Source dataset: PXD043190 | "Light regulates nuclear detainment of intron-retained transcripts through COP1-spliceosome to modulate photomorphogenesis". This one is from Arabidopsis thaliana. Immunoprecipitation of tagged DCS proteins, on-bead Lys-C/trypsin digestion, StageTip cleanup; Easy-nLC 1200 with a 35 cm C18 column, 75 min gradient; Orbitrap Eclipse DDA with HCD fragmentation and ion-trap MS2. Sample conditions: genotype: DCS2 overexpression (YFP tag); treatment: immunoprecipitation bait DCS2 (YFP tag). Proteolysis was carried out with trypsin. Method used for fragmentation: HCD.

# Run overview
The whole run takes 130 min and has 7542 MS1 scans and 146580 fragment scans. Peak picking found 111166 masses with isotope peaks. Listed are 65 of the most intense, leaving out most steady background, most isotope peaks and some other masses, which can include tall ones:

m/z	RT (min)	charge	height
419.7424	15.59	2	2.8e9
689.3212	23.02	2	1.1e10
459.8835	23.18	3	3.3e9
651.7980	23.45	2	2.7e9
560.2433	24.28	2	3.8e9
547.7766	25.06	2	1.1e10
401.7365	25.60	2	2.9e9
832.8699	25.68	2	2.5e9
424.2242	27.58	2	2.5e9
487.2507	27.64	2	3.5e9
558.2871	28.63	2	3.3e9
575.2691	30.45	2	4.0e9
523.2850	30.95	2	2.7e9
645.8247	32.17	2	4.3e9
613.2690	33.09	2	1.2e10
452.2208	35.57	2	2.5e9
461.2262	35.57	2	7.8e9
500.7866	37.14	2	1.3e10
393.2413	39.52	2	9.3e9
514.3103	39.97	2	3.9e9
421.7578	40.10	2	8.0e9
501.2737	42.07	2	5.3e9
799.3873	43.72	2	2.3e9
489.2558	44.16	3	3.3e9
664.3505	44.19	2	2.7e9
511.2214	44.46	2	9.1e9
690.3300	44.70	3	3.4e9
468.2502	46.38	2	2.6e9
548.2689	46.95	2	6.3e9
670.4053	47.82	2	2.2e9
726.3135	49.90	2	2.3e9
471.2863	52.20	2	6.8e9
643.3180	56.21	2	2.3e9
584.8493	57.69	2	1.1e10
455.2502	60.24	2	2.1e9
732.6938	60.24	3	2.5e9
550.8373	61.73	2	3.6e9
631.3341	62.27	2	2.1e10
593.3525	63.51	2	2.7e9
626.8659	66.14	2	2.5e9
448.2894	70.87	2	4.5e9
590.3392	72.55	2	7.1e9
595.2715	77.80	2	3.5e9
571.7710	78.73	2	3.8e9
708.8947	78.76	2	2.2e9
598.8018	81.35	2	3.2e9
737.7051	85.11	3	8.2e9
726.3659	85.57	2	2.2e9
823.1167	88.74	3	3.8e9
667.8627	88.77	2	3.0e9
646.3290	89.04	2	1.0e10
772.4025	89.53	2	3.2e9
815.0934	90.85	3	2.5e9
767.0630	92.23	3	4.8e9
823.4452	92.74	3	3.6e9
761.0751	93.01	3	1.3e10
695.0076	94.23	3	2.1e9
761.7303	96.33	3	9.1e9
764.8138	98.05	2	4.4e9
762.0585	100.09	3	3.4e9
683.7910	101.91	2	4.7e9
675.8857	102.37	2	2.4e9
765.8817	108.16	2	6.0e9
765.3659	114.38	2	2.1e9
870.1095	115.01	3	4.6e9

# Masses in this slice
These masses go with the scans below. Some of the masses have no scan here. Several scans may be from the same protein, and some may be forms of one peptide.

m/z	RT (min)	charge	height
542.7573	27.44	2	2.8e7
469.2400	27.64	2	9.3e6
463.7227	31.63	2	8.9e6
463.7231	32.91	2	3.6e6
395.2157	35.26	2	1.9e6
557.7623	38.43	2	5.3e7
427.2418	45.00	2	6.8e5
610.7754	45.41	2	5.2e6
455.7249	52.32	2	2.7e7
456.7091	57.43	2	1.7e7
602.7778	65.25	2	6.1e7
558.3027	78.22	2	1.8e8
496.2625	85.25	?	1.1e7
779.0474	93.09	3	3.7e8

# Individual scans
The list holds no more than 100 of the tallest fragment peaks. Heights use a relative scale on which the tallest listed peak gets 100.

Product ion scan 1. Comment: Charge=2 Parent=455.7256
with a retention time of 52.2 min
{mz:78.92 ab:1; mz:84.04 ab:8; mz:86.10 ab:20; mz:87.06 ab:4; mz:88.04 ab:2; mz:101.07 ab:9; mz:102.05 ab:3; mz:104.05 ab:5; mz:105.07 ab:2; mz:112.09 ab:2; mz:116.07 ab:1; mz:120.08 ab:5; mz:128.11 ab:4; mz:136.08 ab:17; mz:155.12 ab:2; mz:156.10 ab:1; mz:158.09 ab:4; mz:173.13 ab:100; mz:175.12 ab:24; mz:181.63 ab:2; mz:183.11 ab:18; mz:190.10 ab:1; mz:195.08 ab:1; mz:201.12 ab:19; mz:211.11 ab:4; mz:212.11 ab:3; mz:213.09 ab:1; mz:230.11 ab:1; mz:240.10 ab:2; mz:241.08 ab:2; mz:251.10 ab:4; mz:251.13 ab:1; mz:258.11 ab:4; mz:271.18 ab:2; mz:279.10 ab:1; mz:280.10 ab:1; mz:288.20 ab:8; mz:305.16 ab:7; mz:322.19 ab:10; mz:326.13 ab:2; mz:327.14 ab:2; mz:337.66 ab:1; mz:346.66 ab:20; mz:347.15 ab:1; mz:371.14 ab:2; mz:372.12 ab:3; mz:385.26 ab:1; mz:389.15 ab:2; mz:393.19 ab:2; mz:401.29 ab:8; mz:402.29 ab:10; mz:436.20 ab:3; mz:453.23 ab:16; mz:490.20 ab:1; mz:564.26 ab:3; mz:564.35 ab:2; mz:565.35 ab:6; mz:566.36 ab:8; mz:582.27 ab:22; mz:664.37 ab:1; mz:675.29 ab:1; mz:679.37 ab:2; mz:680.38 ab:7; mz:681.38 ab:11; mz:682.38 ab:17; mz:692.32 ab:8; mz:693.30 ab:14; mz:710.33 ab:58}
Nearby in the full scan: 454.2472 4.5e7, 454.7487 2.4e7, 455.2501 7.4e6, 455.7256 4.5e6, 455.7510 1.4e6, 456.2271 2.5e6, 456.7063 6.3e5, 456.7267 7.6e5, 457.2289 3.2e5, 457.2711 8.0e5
Potential peptides: {"SIQEMFR": "high"}
What each peak is: 175.12: y1 | 322.19: y2 | 453.23: y3 | 582.27: y4 | 710.33: y5 | 201.12: b2 | 158.09: y1-17 | 305.16: y2-17 | 436.20: y3-17 | 564.26: y4-18 | 692.32: y5-18 | 693.30: y5-17 | 346.66: y5-18^2 | 347.15: y5-17^2 | 183.11: b2-18 | 173.13: a2 | 230.11: int QE-28 | 240.10: int QE-18 | 258.11: int QE | 371.14: int QEM-18 | 389.15: int QEM | 84.04: imm(E-18) | 86.10: imm(L/I) | 101.07: imm(Q) | 102.05: imm(E) | 104.05: imm(M) | 112.09: imm(R-17) | 120.08: imm(F)

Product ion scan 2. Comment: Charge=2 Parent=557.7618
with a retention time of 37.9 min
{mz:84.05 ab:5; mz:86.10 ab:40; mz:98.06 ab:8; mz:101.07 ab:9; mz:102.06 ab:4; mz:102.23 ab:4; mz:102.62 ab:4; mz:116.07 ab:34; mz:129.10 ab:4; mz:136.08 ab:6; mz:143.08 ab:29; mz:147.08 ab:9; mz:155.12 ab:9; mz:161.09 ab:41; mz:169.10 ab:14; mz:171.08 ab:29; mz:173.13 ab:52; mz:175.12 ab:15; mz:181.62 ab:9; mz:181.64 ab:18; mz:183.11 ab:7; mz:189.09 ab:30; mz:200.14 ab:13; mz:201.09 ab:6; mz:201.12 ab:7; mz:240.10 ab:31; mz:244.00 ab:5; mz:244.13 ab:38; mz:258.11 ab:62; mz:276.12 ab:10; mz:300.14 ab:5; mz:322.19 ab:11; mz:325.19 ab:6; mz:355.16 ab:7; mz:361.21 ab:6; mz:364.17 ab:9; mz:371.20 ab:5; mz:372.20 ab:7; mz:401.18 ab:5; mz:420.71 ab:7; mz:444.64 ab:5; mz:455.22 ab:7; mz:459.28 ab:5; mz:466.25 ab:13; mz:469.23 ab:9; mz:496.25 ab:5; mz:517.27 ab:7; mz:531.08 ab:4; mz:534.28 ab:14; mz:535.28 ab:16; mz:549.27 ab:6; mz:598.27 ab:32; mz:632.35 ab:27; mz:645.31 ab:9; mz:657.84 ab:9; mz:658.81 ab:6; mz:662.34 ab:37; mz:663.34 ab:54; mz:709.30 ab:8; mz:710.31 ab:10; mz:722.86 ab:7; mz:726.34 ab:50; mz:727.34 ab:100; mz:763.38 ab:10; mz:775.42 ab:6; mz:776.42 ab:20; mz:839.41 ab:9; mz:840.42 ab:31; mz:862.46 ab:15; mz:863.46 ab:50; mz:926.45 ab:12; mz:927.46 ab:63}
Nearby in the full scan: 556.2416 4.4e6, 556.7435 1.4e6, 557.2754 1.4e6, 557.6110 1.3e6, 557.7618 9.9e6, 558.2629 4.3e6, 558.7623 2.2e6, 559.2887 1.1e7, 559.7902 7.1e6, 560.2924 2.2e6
Potential peptides: {"STSIQEM(ox)FR": "high"}
What each peak is: 175.12: y1 | 322.19: y2 | 469.23: y3 | 598.27: y4 | 726.34: y5 | 839.41: y6 | 926.45: y7 | 189.09: b2 | 276.12: b3 | 517.27: b5 | 534.28: y4-64 | 662.34: y5-64 | 709.30: y5-17 | 355.16: y5-17^2 | 775.42: y6-64 | 862.46: y7-64 | 455.22: y7-17^2 | 171.08: b2-18 | 258.11: b3-18 | 371.20: b4-18 | 161.09: a2 | 84.05: imm(E-18) | 86.10: imm(L/I) | 101.07: imm(Q) | 102.06: imm(E)

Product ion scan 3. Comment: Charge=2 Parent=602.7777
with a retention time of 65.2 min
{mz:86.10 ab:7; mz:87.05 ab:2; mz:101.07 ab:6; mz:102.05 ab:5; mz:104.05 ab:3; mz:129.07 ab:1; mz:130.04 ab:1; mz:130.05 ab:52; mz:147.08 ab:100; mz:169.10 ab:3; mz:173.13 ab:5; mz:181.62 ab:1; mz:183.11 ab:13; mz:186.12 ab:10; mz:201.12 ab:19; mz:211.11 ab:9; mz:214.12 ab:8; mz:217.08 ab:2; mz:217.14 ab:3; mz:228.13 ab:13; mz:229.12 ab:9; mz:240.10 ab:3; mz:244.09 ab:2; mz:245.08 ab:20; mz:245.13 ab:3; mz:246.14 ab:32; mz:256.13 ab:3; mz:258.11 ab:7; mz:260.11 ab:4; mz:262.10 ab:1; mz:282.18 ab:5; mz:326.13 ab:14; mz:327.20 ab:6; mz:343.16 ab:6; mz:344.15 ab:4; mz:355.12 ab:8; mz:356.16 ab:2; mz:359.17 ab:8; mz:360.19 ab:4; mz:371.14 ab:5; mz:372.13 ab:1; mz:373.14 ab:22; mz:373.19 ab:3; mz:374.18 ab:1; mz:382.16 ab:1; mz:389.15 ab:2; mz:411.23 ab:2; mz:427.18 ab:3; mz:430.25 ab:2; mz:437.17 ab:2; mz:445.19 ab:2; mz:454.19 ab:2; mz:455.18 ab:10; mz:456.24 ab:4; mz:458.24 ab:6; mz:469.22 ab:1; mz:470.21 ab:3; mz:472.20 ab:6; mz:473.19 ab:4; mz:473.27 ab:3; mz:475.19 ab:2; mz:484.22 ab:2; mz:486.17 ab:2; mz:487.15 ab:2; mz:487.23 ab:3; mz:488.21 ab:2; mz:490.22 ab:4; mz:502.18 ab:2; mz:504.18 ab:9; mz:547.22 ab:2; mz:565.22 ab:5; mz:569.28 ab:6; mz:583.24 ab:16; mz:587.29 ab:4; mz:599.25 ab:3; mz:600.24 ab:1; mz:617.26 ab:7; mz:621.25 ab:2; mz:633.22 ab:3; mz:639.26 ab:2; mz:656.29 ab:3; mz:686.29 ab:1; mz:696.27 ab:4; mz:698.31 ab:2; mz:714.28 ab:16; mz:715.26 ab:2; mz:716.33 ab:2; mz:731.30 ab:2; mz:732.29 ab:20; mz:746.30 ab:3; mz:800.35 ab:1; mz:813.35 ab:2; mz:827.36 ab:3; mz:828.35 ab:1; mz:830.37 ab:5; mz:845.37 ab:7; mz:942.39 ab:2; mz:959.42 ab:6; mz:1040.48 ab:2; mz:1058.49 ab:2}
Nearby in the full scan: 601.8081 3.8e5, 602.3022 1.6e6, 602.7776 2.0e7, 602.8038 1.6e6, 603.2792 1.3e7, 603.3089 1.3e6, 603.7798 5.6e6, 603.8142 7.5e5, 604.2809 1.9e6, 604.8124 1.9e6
Potential peptides: {"EVDEQMINVQ": "low", "EVDEQMLNVQ": "low"}
Mass alone cannot separate the I and L versions.
What each peak is, assuming the first: 147.08: y1 | 246.14: y2 | 360.19: y3 | 473.27: y4 | 229.12: b2 | 344.15: b3 | 473.19: b4 | 732.29: b6 | 845.37: b7 | 959.42: b8 | 1058.49: b9 | 129.07: y1-18 | 130.05: y1-17 | 228.13: y2-18 | 343.16: y3-17 | 456.24: y4-17 | 587.29: y5-17 | 211.11: b2-18 | 326.13: b3-18 | 455.18: b4-18 | 583.24: b5-18 | 714.28: b6-18 | 715.26: b6-17 | 827.36: b7-18 | 828.35: b7-17 | 942.39: b8-17 | 1040.48: b9-18 | 102.05: a1 | 201.12: a2 | 445.19: a4 | 186.12: int NV-28 | 214.12: int NV | 217.08: int DE-28 | 217.14: int MI-28 | 240.10: int EQ-18 | 245.08: int DE | 245.13: int MI | 258.11: int EQ | 260.11: int QM | 327.20: int INV | 355.12: int DEQ-18 | 359.17: int MIN | 371.14: int EQM-18 | 373.14: int DEQ | 373.19: int QMI | 389.15: int EQM | 458.24: int MINV | 472.20: int VDEQ | 487.23: int QMIN | 504.18: int DEQM | 86.10: imm(L/I) | 87.05: imm(N) | 101.07: imm(Q) | 104.05: imm(M)

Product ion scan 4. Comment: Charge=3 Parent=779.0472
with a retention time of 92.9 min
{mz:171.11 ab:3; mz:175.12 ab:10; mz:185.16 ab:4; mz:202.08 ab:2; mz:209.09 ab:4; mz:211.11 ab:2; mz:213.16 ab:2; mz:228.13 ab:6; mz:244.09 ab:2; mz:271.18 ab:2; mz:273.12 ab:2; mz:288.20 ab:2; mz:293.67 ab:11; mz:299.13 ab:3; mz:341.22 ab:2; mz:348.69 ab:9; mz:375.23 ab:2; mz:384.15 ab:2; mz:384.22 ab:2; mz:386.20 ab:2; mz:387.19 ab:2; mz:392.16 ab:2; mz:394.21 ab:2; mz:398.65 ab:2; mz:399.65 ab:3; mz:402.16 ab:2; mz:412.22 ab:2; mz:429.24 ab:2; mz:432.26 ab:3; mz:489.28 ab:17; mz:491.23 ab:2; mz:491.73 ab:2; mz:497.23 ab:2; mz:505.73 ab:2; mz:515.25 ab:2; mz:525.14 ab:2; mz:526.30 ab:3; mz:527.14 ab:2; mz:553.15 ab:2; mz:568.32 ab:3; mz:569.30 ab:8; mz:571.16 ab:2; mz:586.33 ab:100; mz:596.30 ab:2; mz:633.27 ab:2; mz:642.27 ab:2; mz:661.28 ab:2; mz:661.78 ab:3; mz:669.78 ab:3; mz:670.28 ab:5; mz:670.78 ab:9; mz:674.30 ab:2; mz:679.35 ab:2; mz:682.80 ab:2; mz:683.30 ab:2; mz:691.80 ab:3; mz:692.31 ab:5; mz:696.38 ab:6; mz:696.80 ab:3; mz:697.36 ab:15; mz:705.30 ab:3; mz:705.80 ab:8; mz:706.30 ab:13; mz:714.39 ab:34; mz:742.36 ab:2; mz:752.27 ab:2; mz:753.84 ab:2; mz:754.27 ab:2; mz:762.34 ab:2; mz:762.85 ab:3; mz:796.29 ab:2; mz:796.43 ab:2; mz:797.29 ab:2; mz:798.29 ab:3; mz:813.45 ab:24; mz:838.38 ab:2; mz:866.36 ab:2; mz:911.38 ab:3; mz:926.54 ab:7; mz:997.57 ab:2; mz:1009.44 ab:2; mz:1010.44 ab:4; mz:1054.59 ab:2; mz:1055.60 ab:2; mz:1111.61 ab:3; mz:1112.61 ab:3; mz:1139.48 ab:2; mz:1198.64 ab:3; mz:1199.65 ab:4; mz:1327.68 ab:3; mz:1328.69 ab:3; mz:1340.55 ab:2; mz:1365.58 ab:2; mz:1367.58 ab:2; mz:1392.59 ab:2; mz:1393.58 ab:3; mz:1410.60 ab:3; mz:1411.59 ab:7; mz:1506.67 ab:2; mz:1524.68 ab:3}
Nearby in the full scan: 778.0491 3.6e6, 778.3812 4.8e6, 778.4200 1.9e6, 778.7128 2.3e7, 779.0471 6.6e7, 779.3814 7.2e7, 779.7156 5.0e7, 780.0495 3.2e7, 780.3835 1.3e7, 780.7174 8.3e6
Potential peptides: none found

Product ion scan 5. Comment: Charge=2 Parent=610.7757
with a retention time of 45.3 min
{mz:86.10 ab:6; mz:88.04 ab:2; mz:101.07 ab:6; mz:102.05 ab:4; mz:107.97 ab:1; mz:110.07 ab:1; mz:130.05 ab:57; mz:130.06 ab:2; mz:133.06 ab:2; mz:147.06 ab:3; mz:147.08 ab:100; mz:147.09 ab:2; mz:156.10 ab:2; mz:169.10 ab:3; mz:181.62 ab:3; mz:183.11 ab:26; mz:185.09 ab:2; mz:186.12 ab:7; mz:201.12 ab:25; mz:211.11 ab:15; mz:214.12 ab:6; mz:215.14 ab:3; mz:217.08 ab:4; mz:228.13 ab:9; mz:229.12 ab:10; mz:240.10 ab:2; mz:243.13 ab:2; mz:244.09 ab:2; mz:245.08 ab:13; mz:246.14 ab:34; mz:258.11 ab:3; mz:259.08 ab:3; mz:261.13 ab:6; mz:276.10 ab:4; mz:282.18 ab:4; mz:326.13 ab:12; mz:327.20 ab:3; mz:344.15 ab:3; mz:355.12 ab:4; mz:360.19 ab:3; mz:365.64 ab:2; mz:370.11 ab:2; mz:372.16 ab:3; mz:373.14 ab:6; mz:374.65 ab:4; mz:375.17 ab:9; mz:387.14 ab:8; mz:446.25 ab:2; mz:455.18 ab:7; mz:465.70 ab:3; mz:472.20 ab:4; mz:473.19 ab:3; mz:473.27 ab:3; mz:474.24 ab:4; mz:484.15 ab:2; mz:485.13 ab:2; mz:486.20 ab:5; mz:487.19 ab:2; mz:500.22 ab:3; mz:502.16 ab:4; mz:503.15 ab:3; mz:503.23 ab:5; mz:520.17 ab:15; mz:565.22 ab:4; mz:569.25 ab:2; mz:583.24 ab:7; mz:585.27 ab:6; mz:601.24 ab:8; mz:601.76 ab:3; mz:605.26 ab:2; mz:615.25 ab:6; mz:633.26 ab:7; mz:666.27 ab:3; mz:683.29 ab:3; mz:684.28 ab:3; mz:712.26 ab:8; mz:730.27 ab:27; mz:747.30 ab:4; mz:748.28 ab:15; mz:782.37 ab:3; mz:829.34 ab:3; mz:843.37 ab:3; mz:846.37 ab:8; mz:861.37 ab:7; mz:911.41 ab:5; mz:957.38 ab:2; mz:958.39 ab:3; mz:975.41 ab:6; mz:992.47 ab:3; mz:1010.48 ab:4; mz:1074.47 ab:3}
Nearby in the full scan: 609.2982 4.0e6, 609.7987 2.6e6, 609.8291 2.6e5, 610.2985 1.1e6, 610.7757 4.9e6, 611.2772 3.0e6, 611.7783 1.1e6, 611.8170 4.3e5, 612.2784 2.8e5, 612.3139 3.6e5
Potential peptides: {"EVDEQM(ox)INVQ": "low", "EVDEQM(ox)LNVQ": "low"}
Mass alone cannot separate the I and L versions.
What each peak is, assuming the first: 147.08: y1 | 246.14: y2 | 360.19: y3 | 473.27: y4 | 229.12: b2 | 344.15: b3 | 473.19: b4 | 601.24: b5 | 748.28: b6 | 861.37: b7 | 975.41: b8 | 1074.47: b9 | 130.05: y1-17 | 228.13: y2-18 | 211.11: b2-18 | 326.13: b3-18 | 455.18: b4-18 | 583.24: b5-18 | 684.28: b6-64 | 730.27: b6-18 | 843.37: b7-18 | 911.41: b8-64 | 958.39: b8-17 | 1010.48: b9-64 | 102.05: a1 | 201.12: a2 | 186.12: int NV-28 | 214.12: int NV | 217.08: int DE-28 | 240.10: int EQ-18 | 245.08: int DE | 258.11: int EQ | 261.13: int M(ox)I | 276.10: int QM(ox) | 327.20: int INV | 355.12: int DEQ-18 | 373.14: int DEQ | 375.17: int M(ox)IN | 472.20: int VDEQ | 474.24: int M(ox)INV | 503.23: int QM(ox)IN | 520.17: int DEQM(ox) | 86.10: imm(L/I) | 88.04: imm(D) | 101.07: imm(Q)

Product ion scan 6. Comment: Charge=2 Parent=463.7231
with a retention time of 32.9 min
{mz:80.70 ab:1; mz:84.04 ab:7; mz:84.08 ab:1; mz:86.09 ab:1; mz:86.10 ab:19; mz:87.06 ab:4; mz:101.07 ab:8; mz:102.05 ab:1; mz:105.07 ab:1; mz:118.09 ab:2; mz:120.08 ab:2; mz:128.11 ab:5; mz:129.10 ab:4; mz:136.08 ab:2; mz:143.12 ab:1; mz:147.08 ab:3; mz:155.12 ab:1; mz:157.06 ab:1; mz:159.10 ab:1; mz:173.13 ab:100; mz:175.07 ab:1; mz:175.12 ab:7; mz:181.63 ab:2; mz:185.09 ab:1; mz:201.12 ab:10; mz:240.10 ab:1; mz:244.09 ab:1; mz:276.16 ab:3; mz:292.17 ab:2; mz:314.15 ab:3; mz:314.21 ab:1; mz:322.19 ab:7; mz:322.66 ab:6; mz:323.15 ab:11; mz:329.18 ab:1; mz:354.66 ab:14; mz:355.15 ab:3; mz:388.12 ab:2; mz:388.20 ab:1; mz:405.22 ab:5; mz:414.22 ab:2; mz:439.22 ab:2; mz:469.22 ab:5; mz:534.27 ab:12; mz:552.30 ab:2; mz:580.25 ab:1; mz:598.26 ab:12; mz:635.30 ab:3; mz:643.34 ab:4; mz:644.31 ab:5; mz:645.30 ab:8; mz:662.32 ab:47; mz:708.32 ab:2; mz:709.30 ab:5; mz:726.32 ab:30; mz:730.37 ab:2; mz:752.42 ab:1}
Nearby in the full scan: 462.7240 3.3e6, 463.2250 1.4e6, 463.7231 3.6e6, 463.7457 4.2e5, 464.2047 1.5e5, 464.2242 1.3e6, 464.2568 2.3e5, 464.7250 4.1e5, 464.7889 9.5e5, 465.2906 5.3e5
Relative to scan 1, the neutral mass is about 16.00 Da heavier. Recurring here: that scan's b2, y1 and y2. Moved by the same mass: that scan's y3 to 469.22, y4 to 598.26, y5 to 726.32.
Potential peptides: {"SIQEM(ox)FR": "high"}
What each peak is: 175.12: y1 | 322.19: y2 | 469.22: y3 | 598.26: y4 | 726.32: y5 | 201.12: b2 | 329.18: b3 | 405.22: y3-64 | 534.27: y4-64 | 580.25: y4-18 | 662.32: y5-64 | 708.32: y5-18 | 709.30: y5-17 | 354.66: y5-18^2 | 355.15: y5-17^2 | 173.13: a2 | 84.04: imm(E-18) | 86.10: imm(L/I) | 101.07: imm(Q) | 102.05: imm(E) | 120.08: imm(F)

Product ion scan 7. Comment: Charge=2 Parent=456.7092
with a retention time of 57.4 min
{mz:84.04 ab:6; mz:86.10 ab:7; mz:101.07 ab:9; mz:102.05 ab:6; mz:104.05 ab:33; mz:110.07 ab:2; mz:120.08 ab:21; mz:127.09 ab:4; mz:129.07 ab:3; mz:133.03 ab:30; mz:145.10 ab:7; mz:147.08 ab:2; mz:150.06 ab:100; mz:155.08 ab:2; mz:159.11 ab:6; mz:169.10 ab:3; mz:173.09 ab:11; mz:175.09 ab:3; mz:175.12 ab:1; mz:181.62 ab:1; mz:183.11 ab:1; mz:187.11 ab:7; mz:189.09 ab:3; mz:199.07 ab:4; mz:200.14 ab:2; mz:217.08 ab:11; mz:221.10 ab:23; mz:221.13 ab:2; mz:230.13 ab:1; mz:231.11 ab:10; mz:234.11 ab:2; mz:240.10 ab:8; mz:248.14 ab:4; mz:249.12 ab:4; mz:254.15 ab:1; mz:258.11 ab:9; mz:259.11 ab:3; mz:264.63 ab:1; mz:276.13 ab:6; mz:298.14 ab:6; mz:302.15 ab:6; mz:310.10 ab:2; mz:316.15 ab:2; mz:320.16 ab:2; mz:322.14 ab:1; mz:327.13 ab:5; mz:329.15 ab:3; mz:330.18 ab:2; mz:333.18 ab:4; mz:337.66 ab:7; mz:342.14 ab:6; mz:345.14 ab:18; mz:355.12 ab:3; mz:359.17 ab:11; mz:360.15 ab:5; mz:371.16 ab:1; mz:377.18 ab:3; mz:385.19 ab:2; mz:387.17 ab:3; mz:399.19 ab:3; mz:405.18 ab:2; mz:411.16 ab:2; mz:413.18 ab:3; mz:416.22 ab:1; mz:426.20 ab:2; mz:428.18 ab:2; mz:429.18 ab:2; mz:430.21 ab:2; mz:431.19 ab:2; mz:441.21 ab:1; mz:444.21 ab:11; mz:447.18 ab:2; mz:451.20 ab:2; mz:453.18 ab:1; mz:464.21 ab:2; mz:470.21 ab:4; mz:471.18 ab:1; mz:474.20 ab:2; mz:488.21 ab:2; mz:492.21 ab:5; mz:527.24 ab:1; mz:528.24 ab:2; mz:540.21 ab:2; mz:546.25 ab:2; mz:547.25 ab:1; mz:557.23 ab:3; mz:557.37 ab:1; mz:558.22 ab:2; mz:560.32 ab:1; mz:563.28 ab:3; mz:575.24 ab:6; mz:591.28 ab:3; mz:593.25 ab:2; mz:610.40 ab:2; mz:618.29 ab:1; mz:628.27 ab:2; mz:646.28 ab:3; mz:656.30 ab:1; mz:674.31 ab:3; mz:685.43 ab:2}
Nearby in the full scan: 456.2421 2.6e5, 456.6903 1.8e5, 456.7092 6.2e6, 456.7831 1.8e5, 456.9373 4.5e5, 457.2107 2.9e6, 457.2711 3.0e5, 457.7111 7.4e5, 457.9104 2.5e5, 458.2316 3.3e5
Potential peptides: {"VSEQFTAM": "high"}
What each peak is: 150.06: y1 | 221.10: y2 | 322.14: y3 | 187.11: b2 | 316.15: b3 | 444.21: b4 | 591.28: b5 | 451.20: y4-18 | 169.10: b2-18 | 298.14: b3-18 | 426.20: b4-18 | 674.31: b6-18 | 159.11: a2 | 563.28: a5 | 145.10: int TA-28 | 155.08: int TA-18 | 173.09: int TA | 189.09: int SE-28 | 199.07: int SE-18 | 217.08: int SE | 221.13: int FT-28 | 231.11: int FT-18 | 240.10: int EQ-18 | 248.14: int QF-28 | 249.12: int FT | 258.11: int EQ | 276.13: int QF | 302.15: int FTA-18 | 320.16: int FTA | 327.13: int SEQ-18 | 345.14: int SEQ | 359.17: int QFT-18 | 377.18: int QFT | 387.17: int EQF-18 | 405.18: int EQF | 492.21: int SEQF | 84.04: imm(E-18) | 101.07: imm(Q) | 102.05: imm(E) | 104.05: imm(M) | 120.08: imm(F)

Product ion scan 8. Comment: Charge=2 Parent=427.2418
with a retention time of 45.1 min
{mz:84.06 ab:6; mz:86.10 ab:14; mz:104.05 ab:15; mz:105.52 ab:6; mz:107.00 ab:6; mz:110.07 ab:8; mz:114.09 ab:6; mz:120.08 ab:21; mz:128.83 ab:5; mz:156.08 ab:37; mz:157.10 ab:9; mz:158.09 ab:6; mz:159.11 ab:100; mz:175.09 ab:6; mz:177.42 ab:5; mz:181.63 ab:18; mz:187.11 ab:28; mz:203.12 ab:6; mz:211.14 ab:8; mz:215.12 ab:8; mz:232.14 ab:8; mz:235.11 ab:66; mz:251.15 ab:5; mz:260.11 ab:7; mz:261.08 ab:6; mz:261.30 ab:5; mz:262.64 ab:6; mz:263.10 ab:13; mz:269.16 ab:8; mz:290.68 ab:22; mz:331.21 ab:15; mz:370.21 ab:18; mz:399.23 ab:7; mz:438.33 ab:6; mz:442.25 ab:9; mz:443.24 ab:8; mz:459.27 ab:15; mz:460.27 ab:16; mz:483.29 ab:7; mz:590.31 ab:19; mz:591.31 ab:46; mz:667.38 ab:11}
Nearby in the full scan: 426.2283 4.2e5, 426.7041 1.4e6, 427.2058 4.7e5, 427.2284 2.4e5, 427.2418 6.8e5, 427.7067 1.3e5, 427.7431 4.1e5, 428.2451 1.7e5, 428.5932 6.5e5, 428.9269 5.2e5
Potential peptides: {"SVSPITLH": "high"}
What each peak is: 156.08: y1 | 269.16: y2 | 370.21: y3 | 483.29: y4 | 290.68: y5^2 | 667.38: y6 | 187.11: b2 | 251.15: y2-18 | 159.11: a2 | 399.23: int SPIT | 86.10: imm(L/I) | 110.07: imm(H)

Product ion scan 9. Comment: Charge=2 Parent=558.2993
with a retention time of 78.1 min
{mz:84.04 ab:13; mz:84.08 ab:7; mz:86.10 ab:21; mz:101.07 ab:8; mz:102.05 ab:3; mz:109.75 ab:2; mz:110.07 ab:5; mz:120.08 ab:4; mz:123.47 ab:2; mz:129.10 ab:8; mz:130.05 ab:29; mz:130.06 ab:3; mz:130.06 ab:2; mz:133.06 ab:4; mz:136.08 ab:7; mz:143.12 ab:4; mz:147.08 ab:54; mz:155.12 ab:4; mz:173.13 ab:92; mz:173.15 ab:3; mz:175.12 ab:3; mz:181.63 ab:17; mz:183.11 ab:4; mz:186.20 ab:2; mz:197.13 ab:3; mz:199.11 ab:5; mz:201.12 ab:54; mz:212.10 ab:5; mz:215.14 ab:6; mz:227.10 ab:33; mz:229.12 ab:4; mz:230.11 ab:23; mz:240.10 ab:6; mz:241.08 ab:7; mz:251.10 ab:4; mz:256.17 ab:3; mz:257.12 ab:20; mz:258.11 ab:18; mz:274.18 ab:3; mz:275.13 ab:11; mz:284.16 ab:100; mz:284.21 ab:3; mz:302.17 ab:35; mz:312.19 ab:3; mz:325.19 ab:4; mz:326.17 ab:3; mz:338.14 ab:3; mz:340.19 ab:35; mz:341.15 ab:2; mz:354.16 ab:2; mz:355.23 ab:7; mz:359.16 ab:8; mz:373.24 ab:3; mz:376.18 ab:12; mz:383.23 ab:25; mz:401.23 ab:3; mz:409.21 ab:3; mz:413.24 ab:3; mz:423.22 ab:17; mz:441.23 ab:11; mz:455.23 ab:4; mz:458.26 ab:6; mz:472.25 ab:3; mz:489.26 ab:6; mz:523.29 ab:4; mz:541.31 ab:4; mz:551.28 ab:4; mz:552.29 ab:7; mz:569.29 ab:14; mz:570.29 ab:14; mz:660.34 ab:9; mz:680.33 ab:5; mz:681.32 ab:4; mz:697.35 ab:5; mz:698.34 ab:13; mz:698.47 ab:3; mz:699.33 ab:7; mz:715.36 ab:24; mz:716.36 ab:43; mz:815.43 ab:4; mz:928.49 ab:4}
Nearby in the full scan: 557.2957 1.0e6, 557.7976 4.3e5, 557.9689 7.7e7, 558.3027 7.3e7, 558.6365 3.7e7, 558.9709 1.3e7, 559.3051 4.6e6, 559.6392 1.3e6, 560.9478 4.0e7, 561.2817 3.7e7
Potential peptides: {"SLTVPELTQQ": "high"}
What each peak is: 147.08: y1 | 275.13: y2 | 376.18: y3 | 489.26: y4 | 715.36: y6 | 201.12: b2 | 302.17: b3 | 401.23: b4 | 130.05: y1-17 | 257.12: y2-18 | 258.11: y2-17 | 359.16: y3-17 | 697.35: y6-18 | 698.34: y6-17 | 183.11: b2-18 | 284.16: b3-18 | 383.23: b4-18 | 173.13: a2 | 274.18: a3 | 373.24: a4 | 197.13: int VP | 199.11: int PE-28 | 212.10: int TQ-18 | 215.14: int LT | 227.10: int PE | 230.11: int TQ | 326.17: int VPE | 340.19: int PEL | 441.23: int PELT | 569.29: int PELTQ | 84.04: imm(E-18) | 86.10: imm(L/I) | 101.07: imm(Q) | 102.05: imm(E)

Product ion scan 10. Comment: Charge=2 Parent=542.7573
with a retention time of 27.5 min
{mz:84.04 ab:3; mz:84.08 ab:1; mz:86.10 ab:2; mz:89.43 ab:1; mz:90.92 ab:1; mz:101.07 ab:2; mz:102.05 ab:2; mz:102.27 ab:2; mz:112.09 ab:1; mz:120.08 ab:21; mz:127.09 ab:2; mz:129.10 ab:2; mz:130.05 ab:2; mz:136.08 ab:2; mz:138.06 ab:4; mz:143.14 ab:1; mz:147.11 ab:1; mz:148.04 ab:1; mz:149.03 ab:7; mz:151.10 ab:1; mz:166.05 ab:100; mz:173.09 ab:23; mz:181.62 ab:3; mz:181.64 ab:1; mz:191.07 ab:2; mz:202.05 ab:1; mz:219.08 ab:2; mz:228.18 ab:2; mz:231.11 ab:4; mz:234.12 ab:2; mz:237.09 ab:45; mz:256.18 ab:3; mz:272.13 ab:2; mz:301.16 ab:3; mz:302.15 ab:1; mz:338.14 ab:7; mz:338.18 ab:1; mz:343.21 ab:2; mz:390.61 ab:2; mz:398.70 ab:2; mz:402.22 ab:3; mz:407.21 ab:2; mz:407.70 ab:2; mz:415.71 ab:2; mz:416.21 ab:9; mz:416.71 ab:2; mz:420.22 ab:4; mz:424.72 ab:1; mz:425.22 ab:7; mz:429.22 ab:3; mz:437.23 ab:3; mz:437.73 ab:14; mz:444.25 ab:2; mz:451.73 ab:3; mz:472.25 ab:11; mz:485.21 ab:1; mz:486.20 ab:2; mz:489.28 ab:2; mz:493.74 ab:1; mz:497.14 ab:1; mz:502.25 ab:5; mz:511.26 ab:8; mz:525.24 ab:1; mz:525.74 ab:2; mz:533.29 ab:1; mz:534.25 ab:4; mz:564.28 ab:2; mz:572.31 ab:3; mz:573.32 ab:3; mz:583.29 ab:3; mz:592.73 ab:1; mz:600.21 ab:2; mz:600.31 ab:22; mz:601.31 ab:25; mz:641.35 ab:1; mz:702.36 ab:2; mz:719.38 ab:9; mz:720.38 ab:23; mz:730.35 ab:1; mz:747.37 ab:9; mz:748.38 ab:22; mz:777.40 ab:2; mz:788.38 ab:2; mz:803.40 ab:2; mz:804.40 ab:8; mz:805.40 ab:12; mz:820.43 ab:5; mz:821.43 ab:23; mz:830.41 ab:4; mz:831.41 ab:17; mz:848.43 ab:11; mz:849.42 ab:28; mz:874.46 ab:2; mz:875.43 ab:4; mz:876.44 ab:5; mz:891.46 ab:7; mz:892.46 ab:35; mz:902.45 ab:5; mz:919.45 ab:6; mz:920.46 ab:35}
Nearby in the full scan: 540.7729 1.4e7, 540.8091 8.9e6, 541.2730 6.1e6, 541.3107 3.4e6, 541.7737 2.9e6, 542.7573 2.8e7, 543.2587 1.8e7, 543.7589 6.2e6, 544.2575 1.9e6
Potential peptides: {"RVSEQFTAM(ox)": "high"}
What each peak is: 166.05: y1 | 237.09: y2 | 338.14: y3 | 485.21: y4 | 256.18: b2 | 343.21: b3 | 472.25: b4 | 600.31: b5 | 747.37: b6 | 848.43: b7 | 424.72: b7^2 | 919.45: b8 | 148.04: y1-18 | 173.09: y2-64 | 219.08: y2-18 | 730.35: b6-17 | 830.41: b7-18 | 415.71: b7-18^2 | 228.18: a2 | 444.25: a4 | 719.38: a6 | 820.43: a7 | 891.46: a8 | 84.04: imm(E-18) | 101.07: imm(Q) | 102.05: imm(E) | 112.09: imm(R-17) | 120.08: imm(F)

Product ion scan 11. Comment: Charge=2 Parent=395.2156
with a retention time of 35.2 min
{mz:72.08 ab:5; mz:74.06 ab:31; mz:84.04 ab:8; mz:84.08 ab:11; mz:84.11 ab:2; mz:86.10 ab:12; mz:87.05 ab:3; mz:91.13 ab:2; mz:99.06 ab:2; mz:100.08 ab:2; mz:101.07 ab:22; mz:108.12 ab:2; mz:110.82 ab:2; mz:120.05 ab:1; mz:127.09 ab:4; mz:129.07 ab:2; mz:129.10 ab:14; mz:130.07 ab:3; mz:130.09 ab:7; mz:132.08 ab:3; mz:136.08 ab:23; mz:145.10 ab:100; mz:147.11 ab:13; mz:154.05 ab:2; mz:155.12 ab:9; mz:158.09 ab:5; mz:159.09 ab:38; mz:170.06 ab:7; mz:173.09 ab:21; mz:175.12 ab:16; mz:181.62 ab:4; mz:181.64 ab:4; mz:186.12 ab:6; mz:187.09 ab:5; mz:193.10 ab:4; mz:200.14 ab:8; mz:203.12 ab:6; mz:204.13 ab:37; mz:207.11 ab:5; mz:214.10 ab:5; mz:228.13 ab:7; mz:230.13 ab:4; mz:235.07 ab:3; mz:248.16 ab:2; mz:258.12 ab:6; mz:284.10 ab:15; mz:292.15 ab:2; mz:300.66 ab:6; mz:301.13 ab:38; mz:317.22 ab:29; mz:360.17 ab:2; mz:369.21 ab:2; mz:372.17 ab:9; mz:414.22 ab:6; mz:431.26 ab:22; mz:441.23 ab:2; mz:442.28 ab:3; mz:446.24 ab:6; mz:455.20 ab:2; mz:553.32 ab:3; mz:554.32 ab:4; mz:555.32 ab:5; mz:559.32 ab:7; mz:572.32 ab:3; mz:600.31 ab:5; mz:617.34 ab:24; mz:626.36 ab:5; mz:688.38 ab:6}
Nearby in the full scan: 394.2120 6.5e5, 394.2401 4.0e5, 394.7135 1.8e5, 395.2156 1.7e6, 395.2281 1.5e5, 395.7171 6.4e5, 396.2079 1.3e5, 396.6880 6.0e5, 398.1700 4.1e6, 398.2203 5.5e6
Potential peptides: {"TAWNIGK": "high"}
What each peak is: 147.11: y1 | 204.13: y2 | 317.22: y3 | 431.26: y4 | 617.34: y5 | 688.38: y6 | 173.09: b2 | 129.10: y1-18 | 130.09: y1-17 | 186.12: y2-18 | 600.31: y5-17 | 300.66: y5-17^2 | 455.20: b4-18 | 74.06: a1 | 145.10: a2 | 200.14: int NI-28 | 228.13: int NI | 230.13: int AW-28 | 258.12: int AW | 301.13: int WN | 372.17: int AWN | 84.08: imm(K-17) | 86.10: imm(L/I) | 87.05: imm(N) | 159.09: imm(W)

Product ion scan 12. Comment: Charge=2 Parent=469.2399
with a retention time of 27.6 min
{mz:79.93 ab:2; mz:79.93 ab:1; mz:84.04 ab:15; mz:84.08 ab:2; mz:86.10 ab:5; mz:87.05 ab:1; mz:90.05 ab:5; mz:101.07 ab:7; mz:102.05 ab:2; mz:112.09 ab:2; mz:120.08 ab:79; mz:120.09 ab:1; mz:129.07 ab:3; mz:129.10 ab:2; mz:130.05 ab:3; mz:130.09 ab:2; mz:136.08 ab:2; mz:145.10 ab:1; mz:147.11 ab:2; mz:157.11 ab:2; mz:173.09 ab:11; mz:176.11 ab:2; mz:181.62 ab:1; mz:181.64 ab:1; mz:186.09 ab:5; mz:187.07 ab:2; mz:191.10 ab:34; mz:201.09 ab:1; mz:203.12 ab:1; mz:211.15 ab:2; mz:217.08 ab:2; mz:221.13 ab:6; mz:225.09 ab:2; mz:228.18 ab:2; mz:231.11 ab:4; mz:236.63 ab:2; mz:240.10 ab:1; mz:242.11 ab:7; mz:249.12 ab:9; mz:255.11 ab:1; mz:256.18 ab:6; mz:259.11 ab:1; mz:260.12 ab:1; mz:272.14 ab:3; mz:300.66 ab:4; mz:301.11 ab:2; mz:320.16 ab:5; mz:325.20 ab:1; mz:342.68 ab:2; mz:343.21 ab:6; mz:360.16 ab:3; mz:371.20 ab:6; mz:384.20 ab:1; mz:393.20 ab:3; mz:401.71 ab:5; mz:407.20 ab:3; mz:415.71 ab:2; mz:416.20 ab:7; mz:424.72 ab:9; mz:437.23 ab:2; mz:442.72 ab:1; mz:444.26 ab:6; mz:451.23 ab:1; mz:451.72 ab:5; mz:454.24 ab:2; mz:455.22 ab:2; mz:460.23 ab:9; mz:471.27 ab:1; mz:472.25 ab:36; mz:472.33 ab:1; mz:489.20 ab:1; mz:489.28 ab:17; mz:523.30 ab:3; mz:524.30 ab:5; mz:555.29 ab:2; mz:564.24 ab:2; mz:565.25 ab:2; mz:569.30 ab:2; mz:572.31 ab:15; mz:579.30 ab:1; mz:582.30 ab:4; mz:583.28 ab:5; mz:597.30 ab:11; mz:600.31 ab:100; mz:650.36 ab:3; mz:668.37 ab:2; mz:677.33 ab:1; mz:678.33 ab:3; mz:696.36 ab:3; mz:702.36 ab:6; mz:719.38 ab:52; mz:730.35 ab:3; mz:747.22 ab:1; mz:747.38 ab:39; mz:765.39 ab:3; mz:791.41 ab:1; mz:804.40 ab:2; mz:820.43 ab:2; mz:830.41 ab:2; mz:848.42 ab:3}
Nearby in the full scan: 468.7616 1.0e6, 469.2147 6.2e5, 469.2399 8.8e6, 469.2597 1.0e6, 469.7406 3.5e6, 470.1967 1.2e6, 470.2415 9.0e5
Compared with scan 10, this peptide measures about 147.03 Da lighter. The peaks in common include scan 10's b2, b3, b4, b5, b6 and b7^2. Shifted by that mass: scan 10's y2 to 90.05 (y1 here), y3 to 191.10 (y2 here).
Potential peptides: {"RVSEQFTA": "high"}
What each peak is: 90.05: y1 | 191.10: y2 | 256.18: b2 | 343.21: b3 | 472.25: b4 | 236.63: b4^2 | 600.31: b5 | 300.66: b5^2 | 747.38: b6 | 424.72: b7^2 | 173.09: y2-18 | 320.16: y3-18 | 325.20: b3-18 | 454.24: b4-18 | 455.22: b4-17 | 582.30: b5-18 | 583.28: b5-17 | 730.35: b6-17 | 830.41: b7-18 | 415.71: b7-18^2 | 416.20: b7-17^2 | 228.18: a2 | 444.26: a4 | 572.31: a5 | 719.38: a6 | 460.23: precursor-18^2 | 217.08: int SE | 221.13: int FT-28 | 231.11: int FT-18 | 249.12: int FT | 84.04: imm(E-18) | 101.07: imm(Q) | 102.05: imm(E) | 112.09: imm(R-17) | 120.08: imm(F)

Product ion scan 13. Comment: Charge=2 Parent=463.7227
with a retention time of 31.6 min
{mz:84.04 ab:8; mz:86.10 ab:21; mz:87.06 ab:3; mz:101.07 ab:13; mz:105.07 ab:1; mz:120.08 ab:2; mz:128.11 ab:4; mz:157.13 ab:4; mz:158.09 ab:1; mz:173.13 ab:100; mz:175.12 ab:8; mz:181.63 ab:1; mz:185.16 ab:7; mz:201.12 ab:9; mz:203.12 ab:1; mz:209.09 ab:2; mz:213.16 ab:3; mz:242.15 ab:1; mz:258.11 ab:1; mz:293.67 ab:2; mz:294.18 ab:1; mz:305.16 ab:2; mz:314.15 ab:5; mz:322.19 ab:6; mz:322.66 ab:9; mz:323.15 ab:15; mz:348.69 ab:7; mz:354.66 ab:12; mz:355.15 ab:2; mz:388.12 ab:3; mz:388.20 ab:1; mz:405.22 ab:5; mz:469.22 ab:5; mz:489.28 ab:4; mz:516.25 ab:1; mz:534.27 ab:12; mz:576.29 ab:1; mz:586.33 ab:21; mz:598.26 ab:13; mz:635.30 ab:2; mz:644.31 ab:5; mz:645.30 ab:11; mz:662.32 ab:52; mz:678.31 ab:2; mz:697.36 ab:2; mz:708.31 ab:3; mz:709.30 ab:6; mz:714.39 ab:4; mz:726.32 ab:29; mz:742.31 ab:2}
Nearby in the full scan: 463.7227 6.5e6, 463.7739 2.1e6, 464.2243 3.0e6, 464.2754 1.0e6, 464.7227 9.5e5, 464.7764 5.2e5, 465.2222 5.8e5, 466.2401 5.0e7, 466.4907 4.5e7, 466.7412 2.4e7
The same precursor as scan 6. Shared peaks include that scan's b2, y1, y2, y3, y4 and y5.
Potential peptides: {"SIQEM(ox)FR": "high"}
What each peak is: 175.12: y1 | 322.19: y2 | 469.22: y3 | 598.26: y4 | 726.32: y5 | 201.12: b2 | 158.09: y1-17 | 305.16: y2-17 | 405.22: y3-64 | 534.27: y4-64 | 662.32: y5-64 | 708.31: y5-18 | 709.30: y5-17 | 354.66: y5-18^2 | 355.15: y5-17^2 | 173.13: a2 | 242.15: int IQ | 258.11: int QE | 84.04: imm(E-18) | 86.10: imm(L/I) | 101.07: imm(Q) | 120.08: imm(F)

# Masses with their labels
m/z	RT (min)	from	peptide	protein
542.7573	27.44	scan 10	RVSEQFTAM(ox)	TUBB3 (or a close relative)
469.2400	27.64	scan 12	RVSEQFTA	TUBB3 (or a close relative)
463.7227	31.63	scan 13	SIQEM(ox)FR	TUBB3 (or a close relative)
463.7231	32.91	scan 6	SIQEM(ox)FR	TUBB3 (or a close relative)
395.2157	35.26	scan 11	TAWNIGK	F17N18.110
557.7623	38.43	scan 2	STSIQEM(ox)FR	TUBB3 (or a close relative)
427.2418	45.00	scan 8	SVSPITLH	PAT2
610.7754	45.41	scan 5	EVDEQM(ox)INVQ (I or L uncertain)	TUBB3 (or a close relative)
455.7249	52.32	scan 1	SIQEMFR	TUBB3 (or a close relative)
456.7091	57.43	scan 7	VSEQFTAM	TUBB3 (or a close relative)
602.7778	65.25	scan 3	EVDEQMINVQ (I or L uncertain)	TUBB3 (or a close relative)
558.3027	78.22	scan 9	SLTVPELTQQ	TUBB3 (or a close relative)
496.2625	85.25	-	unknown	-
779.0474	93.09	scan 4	unknown	-

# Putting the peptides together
- Scans 1, 2, 3, 5, 6, 7, 9, 10, 12 and 13: 7 peptides of Tubulin beta-3 chain (TUBB3, Q9ASR0). These scans cover residues 283-292, 325-334 and 371-388 of its 450 residues. Each could also come from a close relative.